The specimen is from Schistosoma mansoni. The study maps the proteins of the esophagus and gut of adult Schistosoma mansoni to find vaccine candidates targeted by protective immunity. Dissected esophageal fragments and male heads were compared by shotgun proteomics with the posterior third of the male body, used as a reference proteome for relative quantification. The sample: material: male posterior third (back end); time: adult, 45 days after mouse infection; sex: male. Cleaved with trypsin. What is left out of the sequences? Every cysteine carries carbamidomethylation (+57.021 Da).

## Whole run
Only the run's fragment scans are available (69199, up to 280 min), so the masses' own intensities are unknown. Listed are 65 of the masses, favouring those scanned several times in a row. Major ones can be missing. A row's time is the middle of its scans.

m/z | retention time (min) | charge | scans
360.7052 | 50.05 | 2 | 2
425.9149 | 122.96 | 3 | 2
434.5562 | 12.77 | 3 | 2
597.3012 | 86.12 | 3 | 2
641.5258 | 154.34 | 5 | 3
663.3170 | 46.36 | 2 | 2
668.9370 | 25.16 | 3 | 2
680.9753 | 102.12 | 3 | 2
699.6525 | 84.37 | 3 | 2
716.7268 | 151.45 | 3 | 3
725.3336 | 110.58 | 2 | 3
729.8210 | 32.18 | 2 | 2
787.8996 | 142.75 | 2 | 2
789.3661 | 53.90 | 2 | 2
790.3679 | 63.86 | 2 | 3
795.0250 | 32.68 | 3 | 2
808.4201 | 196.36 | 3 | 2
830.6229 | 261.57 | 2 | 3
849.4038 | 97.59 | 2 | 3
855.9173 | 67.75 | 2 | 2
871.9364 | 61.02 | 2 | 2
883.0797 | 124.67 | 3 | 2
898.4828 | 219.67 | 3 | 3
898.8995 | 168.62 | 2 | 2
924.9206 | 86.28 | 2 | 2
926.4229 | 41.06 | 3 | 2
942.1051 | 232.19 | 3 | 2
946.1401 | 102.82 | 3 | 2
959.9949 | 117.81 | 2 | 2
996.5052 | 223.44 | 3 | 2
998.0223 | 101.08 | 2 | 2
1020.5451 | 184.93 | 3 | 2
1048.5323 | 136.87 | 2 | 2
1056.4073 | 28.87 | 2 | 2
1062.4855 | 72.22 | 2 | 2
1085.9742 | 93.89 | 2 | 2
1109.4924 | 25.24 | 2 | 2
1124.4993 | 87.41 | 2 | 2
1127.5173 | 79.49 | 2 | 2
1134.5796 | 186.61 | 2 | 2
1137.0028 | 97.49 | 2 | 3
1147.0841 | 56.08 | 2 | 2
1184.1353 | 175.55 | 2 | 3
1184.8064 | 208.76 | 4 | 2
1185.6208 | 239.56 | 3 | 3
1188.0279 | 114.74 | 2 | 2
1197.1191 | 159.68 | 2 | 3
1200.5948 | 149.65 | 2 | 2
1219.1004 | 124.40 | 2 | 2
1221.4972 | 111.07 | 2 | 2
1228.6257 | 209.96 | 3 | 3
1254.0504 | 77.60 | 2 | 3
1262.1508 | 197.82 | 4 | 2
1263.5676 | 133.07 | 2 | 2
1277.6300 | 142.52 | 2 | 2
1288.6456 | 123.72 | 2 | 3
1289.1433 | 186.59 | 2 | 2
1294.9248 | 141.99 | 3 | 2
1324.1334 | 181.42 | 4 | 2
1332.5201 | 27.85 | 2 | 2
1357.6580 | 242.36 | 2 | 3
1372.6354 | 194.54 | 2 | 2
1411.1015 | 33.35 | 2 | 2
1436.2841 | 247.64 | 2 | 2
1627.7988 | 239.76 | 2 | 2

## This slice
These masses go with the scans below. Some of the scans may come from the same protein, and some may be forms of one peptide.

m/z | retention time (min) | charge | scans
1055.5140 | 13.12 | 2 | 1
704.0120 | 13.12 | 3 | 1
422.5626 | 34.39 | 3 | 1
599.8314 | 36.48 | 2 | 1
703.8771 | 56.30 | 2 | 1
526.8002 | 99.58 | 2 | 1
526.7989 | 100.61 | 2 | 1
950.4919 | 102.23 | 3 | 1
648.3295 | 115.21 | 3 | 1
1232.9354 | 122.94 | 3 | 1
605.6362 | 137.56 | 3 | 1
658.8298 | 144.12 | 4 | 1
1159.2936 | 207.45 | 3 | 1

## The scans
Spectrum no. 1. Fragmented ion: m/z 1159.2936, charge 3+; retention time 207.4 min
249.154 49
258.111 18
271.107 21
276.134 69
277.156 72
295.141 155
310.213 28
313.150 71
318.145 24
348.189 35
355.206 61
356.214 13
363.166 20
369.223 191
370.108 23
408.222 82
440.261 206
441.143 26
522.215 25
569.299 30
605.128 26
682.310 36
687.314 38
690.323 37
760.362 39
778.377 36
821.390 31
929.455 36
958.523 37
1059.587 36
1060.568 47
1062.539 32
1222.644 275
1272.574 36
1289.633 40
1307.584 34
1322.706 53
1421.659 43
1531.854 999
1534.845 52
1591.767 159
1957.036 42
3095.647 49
Peak assignments:
277.16 b2
295.14 int(PQS-H2O)
310.21 int(PLV)
313.15 int(PQS)
348.19 int(IYA)
356.21 int(LIE)
369.22 y3
440.26 y4
569.30 y5
682.31 int(PINNNE)
958.52 y8
1059.59 y9
1222.64 y10
1531.85 y13
What it could be:
* LYIYATPINNNELPQSLPLVYTYLIEAPPR: strong, 90%
Source protein: TGc domain-containing protein (A0A5K4F232)

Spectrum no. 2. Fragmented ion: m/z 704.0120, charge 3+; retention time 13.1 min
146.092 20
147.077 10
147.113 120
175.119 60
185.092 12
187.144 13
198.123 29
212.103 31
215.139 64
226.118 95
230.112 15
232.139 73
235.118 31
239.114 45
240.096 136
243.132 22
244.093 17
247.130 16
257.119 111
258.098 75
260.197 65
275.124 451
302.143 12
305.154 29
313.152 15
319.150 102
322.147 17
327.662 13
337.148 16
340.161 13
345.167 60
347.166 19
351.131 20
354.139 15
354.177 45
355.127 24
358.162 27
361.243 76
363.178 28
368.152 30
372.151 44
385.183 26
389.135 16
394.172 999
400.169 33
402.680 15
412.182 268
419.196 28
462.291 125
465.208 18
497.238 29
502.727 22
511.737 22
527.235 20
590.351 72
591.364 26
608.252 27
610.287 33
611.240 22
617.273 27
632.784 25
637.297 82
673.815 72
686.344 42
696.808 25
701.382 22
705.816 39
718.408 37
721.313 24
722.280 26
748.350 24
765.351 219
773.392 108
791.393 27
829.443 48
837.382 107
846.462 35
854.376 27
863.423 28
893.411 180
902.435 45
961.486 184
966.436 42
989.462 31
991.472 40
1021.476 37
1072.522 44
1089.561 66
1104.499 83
Peak assignments:
147.11 y1
187.14 int(TI-CO)
198.12 int(PQ-CO)
212.10 int(QT-H2O)
215.14 int(TI)
226.12 int(PQ)
230.11 int(QT)
235.12 int(HP)
244.09 int(QD)
247.13 a2
260.20 y2
275.12 b2
319.15 b5++
354.18 int(PQQ)
361.24 y3
363.18 int(HPQ)
372.15 int(QQD)
385.18 int(QQQ)
394.17 b3-H2O
412.18 b3
462.29 y4
502.73 b8-NH3++
590.35 y5
632.78 b10++
637.30 b5
696.81 b11++
701.38 y6-NH3
718.41 y6
765.35 b6
829.44 y7-NH3
846.46 y7
893.41 b7
961.49 y8
1021.48 b8
1072.52 y9-NH3
1089.56 y9
What it could be:
* HHHPQQQQQDQQQTTIK: very strong, 99%
Source protein: TGc domain-containing protein (A0A5K4F232)

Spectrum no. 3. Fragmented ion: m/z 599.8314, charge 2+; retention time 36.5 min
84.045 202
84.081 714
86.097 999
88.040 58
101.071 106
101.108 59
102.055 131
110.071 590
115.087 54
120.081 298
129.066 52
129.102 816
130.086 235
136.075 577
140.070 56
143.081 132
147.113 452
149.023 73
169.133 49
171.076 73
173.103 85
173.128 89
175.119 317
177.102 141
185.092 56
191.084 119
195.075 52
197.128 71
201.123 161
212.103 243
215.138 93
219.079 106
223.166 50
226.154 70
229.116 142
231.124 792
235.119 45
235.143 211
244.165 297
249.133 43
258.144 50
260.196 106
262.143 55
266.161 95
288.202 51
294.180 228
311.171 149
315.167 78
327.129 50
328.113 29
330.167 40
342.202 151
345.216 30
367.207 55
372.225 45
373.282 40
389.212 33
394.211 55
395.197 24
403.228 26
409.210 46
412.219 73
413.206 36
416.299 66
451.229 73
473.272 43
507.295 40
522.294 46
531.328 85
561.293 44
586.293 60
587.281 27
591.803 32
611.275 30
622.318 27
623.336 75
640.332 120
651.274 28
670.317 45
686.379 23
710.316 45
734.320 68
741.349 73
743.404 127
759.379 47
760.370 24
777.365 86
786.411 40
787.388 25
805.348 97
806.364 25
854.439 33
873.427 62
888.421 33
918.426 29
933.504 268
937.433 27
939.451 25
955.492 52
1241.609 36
Peak assignments:
84.08 imm. K-NH3
86.10 imm. L/I
88.04 imm. D
101.11 a1
110.07 imm. H
120.08 imm. F
129.10 y1-H2O
130.09 y1-NH3
147.11 y1
249.13 b2-NH3
266.16 b2
294.18 y2
311.17 int(PNV)
315.17 int(NVT)
330.17 int(TLD)
409.21 y3
412.22 int(PNVT)
522.29 y4
623.34 y5
640.33 int(PNVTLD)
933.50 y8
What it could be:
* KHPNVTLDFK: very strong, 99%
Source protein: High mobility group B1 (HMGB1, Q6RYS1)

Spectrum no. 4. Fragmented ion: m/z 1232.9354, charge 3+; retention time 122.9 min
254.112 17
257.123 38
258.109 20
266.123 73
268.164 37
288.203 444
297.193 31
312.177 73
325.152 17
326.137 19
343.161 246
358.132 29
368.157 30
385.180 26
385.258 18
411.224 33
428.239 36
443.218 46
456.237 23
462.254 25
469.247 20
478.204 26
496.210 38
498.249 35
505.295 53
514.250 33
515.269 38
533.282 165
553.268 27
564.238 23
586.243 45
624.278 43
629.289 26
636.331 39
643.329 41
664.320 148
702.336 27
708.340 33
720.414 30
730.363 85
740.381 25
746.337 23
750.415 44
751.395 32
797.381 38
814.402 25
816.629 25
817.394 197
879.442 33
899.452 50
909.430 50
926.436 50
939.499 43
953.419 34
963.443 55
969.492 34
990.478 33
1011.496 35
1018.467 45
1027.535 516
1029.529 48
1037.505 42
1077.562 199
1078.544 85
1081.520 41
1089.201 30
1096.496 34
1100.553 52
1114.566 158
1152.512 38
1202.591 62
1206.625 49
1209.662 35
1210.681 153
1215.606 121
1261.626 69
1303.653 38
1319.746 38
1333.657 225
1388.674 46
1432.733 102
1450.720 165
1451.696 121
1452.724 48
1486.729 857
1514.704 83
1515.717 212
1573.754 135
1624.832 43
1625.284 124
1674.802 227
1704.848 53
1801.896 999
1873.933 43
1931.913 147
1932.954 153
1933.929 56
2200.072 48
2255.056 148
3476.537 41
Peak assignments:
312.18 y2
325.15 b3-H2O
326.14 b3-NH3
343.16 b3
358.13 int(NDQ)
385.18 int(QQQ)
443.22 y3
456.24 b4
553.27 b5-NH3
643.33 y5
730.36 y6
817.39 y7
909.43 b8-NH3
926.44 b8
1027.54 y9
1114.57 y10
1215.61 y11
1486.73 y14
1573.75 y15
1674.80 y16
What it could be:
* LNDINDQLQQQQQQQSLTSPSSTSPLSSSIMHR: strong, 90%
Source protein: TGc domain-containing protein (A0A5K4F232)

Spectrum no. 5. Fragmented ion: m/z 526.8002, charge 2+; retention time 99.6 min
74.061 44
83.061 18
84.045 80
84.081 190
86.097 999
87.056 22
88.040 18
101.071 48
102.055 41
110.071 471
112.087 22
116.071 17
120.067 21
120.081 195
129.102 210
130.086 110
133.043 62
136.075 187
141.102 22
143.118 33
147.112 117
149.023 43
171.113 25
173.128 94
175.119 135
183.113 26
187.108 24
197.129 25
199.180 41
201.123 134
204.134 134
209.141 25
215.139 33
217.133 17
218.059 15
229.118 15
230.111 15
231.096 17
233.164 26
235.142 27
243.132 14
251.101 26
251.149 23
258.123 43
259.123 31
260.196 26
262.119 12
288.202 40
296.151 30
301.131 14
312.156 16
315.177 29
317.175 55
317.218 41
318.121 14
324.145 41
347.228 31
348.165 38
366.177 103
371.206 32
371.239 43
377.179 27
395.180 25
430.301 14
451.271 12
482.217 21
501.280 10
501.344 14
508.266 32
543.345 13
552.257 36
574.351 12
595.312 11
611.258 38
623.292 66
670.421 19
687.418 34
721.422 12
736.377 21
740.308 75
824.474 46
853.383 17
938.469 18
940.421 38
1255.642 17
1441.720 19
Peak assignments:
84.08 imm. K-NH3
86.10 imm. L/I
88.04 a1
110.07 imm. H
129.10 y1-H2O
130.09 y1-NH3
147.11 y1
187.11 y2-NH3
201.12 a2
204.13 y2
229.12 b2
251.15 int(LH)
258.12 int(WA)
296.15 int(HW-CO)
317.22 y3
324.15 int(HW)
348.17 b3-H2O
366.18 b3
371.21 int(WAL)
395.18 int(HWA)
430.30 y4
501.34 y5
508.27 int(LHWA)
552.26 b4
623.29 b5
687.42 y6
736.38 b6
824.47 y7
What it could be:
* DLHWALIGK: very strong, 99%
Source protein: TGc domain-containing protein (A0A5K4F232)
Further peaks fit a co-eluting peptide: LGCFNLSLK [z=2] - b2 171.11, y2 260.20, y3 347.23, y5 574.35, y6 721.42, y8 938.47

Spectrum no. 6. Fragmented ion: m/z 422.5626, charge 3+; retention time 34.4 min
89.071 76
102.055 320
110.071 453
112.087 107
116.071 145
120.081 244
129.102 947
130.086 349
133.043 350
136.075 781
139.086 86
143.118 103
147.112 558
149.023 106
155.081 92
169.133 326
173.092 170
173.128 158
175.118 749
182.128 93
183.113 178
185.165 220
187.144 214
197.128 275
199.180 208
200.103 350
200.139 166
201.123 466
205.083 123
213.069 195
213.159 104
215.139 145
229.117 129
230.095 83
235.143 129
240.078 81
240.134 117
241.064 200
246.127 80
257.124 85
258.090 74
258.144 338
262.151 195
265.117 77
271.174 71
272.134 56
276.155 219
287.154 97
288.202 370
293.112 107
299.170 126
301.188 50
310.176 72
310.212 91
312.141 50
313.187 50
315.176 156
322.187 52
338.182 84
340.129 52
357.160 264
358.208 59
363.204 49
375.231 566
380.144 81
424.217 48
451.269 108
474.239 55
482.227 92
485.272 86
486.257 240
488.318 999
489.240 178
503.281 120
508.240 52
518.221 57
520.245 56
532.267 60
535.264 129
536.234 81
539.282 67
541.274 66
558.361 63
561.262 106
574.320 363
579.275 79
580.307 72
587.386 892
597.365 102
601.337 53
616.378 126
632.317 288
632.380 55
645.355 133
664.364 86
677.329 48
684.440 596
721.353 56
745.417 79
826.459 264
Peak assignments:
102.06 imm. E
129.10 y1-H2O
130.09 y1-NH3
136.08 imm. Y
147.11 y1
182.13 b2-H2O
183.11 b2-NH3
200.14 b2
258.14 y2-H2O
276.16 y2
299.17 int(AQV)
313.19 int(LAQ)
363.20 b3
380.14 int(YES)
474.24 b4-H2O
485.27 y4-H2O
486.26 y4-NH3
503.28 y4
508.24 int(KYES)
561.26 b5-H2O
574.32 y5
579.28 b5
What it could be:
* AKYESLAQVEK: very strong, 99%
Source protein: High mobility group B1 (HMGB1, Q6RYS1)

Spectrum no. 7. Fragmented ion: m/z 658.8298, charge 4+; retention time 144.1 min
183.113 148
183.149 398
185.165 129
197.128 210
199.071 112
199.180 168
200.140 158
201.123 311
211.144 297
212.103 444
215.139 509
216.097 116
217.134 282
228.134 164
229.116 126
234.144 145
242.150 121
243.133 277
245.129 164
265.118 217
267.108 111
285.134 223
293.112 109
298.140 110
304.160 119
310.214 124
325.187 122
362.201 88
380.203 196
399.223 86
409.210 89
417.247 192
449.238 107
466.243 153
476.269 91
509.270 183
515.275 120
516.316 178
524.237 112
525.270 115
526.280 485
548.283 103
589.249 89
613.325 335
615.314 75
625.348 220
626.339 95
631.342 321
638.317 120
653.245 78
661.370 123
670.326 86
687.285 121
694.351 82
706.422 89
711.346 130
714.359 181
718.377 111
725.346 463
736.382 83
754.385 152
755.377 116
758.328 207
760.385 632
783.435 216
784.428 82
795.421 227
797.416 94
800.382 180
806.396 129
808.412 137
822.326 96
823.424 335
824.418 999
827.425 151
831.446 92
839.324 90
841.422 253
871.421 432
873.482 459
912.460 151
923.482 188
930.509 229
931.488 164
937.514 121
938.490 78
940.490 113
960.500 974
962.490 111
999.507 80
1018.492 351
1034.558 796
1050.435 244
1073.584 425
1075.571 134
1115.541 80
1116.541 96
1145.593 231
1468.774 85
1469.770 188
Peak assignments:
234.14 y2
265.12 a2
293.11 b2
476.27 y4
613.33 y5
783.44 y7
800.38 b21+++
822.33 b7
930.51 y8
1050.44 b9
1145.59 y10
1469.77 y13
What it could be:
* YEGKDDNLDLPNLSQFGLHELSK: strong, 90%
Source protein: TGc domain-containing protein (A0A5K4F232)

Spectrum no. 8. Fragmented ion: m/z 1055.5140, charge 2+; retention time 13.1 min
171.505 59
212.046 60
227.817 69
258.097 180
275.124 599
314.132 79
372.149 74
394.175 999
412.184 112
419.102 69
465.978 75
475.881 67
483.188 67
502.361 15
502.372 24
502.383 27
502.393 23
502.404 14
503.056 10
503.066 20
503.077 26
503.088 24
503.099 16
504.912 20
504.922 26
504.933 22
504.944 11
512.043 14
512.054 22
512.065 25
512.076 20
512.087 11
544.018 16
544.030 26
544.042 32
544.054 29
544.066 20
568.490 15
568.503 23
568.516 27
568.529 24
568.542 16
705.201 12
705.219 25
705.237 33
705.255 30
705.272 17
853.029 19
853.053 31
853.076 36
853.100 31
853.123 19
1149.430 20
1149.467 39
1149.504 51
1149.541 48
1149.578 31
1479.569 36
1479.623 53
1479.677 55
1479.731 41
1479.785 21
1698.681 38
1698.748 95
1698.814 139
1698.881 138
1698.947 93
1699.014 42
Peak assignments:
275.12 b2
372.15 int(QQD)
394.18 b3-H2O
412.18 b3
1149.54 b9
1698.81 y14
What it could be:
* HHHPQQQQQDQQQTTIK: weak, 60%
Source protein: TGc domain-containing protein (A0A5K4F232), if the peptide is right

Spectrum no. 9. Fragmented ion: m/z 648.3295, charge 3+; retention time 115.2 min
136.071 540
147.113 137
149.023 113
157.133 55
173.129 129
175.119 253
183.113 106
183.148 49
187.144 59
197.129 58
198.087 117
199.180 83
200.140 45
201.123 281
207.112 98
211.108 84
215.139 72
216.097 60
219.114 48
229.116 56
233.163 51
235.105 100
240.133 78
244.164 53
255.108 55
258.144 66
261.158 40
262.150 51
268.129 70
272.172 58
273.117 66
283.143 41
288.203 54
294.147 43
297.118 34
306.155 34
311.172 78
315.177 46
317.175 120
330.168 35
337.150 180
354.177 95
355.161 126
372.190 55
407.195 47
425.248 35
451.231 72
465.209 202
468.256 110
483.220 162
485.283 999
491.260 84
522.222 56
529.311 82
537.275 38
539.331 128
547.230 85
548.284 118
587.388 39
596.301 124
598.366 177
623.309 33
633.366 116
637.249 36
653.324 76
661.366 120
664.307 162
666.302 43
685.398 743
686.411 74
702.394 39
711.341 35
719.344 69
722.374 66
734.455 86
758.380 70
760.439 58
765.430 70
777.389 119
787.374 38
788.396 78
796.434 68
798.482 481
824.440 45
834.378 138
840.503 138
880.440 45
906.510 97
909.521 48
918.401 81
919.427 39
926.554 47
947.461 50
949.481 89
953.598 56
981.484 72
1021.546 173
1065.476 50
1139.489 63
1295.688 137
Peak assignments:
147.11 y1
183.11 b2-NH3
200.14 b2
244.16 y2
529.31 y4
758.38 y6
765.43 b7
918.40 y7
1065.48 y8
What it could be:
* KALSAFFLFCNDERPK: strong, 90%
Source protein: High mobility group B1 (HMGB1, Q6RYS1)

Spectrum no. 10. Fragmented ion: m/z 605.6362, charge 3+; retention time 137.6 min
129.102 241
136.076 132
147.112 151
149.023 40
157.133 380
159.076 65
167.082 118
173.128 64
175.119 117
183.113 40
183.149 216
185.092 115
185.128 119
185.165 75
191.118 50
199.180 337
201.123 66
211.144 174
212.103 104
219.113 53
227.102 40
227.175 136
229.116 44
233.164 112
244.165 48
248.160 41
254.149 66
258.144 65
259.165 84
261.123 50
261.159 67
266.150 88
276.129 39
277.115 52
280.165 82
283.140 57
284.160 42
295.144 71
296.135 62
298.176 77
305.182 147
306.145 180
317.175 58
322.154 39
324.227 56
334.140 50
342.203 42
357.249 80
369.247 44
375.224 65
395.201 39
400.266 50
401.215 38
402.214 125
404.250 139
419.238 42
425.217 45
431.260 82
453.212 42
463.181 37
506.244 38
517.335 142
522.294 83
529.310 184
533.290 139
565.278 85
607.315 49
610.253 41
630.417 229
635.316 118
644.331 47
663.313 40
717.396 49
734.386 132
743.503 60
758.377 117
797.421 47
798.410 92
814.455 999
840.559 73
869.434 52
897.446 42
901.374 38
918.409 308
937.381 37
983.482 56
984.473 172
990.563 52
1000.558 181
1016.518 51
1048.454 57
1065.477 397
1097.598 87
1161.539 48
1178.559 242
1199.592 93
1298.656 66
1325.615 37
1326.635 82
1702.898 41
Relative to scan 9, the neutral mass is about 128.08 Da lighter. The peaks in common include scan 9's y1, y2, y4, y6, y7 and y8.
Peak assignments:
129.10 y1-H2O
147.11 y1
157.13 a2
185.13 b2
244.17 y2
254.15 b3-H2O
306.15 int(SAF)
400.27 y3
453.21 int(SAFF)
529.31 y4
644.33 y5
663.31 y10++
758.38 y6
901.37 y7-NH3
918.41 y7
1048.45 y8-NH3
1065.48 y8
1161.54 y9-NH3
1178.56 y9
1325.62 y10
What it could be:
* ALSAFFLFCNDERPK: very strong, 99%
Source protein: High mobility group B1 (HMGB1, Q6RYS1)

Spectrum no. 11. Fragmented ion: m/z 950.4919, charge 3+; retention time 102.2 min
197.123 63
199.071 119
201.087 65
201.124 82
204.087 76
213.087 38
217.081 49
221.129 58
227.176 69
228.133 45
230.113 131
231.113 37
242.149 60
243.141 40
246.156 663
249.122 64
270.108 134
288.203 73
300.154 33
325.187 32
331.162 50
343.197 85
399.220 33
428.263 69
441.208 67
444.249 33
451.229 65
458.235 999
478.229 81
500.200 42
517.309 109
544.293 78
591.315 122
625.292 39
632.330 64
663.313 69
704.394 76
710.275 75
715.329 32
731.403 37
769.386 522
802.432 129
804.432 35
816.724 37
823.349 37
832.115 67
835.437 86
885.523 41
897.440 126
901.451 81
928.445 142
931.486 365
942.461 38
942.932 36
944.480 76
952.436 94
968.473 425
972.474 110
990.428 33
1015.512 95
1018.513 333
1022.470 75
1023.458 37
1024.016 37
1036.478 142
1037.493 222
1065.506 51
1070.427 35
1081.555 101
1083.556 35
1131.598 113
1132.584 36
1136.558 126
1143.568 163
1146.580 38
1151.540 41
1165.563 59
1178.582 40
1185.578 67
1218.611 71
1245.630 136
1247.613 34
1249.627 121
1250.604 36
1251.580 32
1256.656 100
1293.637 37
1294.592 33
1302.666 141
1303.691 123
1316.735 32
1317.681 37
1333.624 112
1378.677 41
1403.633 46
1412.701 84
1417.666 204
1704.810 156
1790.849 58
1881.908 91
Peak assignments:
221.13 a2
231.11 b2-H2O
246.16 y2
249.12 b2
325.19 int(QPV)
331.16 int(TTQ)
343.20 int(TQL)
441.21 y4-NH3
458.24 y4
478.23 b4
591.32 b5
704.39 b6
769.39 y7
897.44 y8
944.48 p-H2O+++
968.47 y9
1081.56 y10
1218.61 y11
1293.64 b24-H2O++
1302.67 b24++
1333.62 y12
1790.85 y17
What it could be:
* FTTQLIINKPTSGDN(deam)HIAQPVDPDAR: weak, 45%
* FTTQLIINKPTSGDNHIAQPVDPDAR at M+1: weak, 45%
Source protein: TGc domain-containing protein (A0A5K4F232)

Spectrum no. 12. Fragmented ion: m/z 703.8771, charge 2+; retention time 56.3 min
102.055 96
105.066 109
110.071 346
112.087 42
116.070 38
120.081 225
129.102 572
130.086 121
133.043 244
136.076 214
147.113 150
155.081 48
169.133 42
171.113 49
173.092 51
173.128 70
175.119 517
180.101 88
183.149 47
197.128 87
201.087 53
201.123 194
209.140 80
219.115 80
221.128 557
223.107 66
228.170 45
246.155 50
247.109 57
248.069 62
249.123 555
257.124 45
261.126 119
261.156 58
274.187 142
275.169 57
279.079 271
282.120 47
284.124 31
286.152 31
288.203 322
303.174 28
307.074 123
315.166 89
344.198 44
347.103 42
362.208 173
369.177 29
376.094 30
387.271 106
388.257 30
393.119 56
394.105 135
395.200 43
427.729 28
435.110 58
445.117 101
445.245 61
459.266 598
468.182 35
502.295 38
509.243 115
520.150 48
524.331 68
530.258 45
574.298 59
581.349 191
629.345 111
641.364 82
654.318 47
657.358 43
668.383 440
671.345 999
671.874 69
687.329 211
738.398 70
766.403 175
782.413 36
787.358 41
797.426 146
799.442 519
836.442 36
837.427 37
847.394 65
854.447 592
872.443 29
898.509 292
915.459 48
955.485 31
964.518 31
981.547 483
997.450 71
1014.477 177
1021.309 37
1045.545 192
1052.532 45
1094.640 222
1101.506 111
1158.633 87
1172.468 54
Peak assignments:
112.09 imm. R-NH3
136.08 imm. Y
155.08 b2-H2O
173.09 b2
175.12 y1
395.20 y3
509.24 y4
530.26 b5
782.41 b7-NH3
799.44 b7
898.51 b8
What it could be:
* TANSRLRVNYGR: weak, 40%
Source protein: Putative ras guanine nucleotide exchange factor RasGEFB (A0A3Q0KQZ9), if the peptide is right

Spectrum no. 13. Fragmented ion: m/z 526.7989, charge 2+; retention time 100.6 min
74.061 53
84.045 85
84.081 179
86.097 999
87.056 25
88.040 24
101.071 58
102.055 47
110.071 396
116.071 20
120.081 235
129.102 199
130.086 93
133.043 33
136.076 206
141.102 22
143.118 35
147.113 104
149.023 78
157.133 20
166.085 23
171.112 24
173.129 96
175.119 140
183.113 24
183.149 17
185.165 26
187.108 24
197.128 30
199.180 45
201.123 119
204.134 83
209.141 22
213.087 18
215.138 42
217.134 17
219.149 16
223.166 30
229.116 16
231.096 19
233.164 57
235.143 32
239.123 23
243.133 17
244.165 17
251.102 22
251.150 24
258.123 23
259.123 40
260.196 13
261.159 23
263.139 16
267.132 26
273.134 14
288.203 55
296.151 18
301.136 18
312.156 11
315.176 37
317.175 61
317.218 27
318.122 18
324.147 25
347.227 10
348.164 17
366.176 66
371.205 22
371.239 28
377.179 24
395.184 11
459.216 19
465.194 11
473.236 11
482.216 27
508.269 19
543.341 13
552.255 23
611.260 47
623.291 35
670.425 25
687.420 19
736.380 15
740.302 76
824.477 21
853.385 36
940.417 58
Same precursor as scan 5. Shared peaks include scan 5's b4, b5, b6, y1, y2, y3, y6 and y7.
Peak assignments:
84.08 imm. K-NH3
86.10 imm. L/I
88.04 a1
110.07 imm. H
129.10 y1-H2O
130.09 y1-NH3
143.12 int(IG-CO)
147.11 y1
171.11 int(IG)
187.11 y2-NH3
201.12 a2
204.13 y2
229.12 b2
251.15 int(LH)
258.12 int(WA)
296.15 int(HW-CO)
317.22 y3
324.15 int(HW)
348.16 b3-H2O
366.18 b3
371.21 int(WAL)
395.18 int(HWA)
508.27 int(LHWA)
552.26 b4
623.29 b5
687.42 y6
736.38 b6
824.48 y7
What it could be:
* DLHWALIGK: very strong, 99%
Source protein: TGc domain-containing protein (A0A5K4F232)

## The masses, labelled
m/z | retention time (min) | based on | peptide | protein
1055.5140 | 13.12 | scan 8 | HHHPQQQQQDQQQTTIK (uncertain) | TGc domain-containing protein (A0A5K4F232), if the peptide is right
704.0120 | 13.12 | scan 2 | HHHPQQQQQDQQQTTIK | TGc domain-containing protein (A0A5K4F232)
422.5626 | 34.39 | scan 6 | AKYESLAQVEK | HMGB1
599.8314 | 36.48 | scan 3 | KHPNVTLDFK | HMGB1
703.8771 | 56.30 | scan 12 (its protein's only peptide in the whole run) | TANSRLRVNYGR (only a guess) | Putative ras guanine nucleotide exchange factor RasGEFB (A0A3Q0KQZ9), if the peptide is right (rests on one peptide)
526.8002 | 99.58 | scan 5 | DLHWALIGK | TGc domain-containing protein (A0A5K4F232)
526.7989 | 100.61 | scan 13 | DLHWALIGK | TGc domain-containing protein (A0A5K4F232)
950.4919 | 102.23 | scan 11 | FTTQLIINKPTSGDN(deam)HIAQPVDPDAR (uncertain) | TGc domain-containing protein (A0A5K4F232)
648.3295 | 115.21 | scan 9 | KALSAFFLFCNDERPK | HMGB1
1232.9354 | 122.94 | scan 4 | LNDINDQLQQQQQQQSLTSPSSTSPLSSSIMHR | TGc domain-containing protein (A0A5K4F232)
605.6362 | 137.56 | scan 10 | ALSAFFLFCNDERPK | HMGB1
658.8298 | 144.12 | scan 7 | YEGKDDNLDLPNLSQFGLHELSK | TGc domain-containing protein (A0A5K4F232)
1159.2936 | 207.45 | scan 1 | LYIYATPINNNELPQSLPLVYTYLIEAPPR | TGc domain-containing protein (A0A5K4F232)

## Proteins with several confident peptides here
- Scans 1, 2, 4, 5, 7, 11 and 13: 6 peptides of TGc domain-containing protein (A0A5K4F232). These scans cover residues 113-138, 152-160, 267-299, 434-456, 846-875 and 901-917 of its 917 residues. Scan 8 may belong here too.
- Scans 3, 6, 9 and 10: 4 peptides of High mobility group B1 (HMGB1, Q6RYS1). These scans cover residues 29-38, 98-113 and 141-151 of its 176 residues.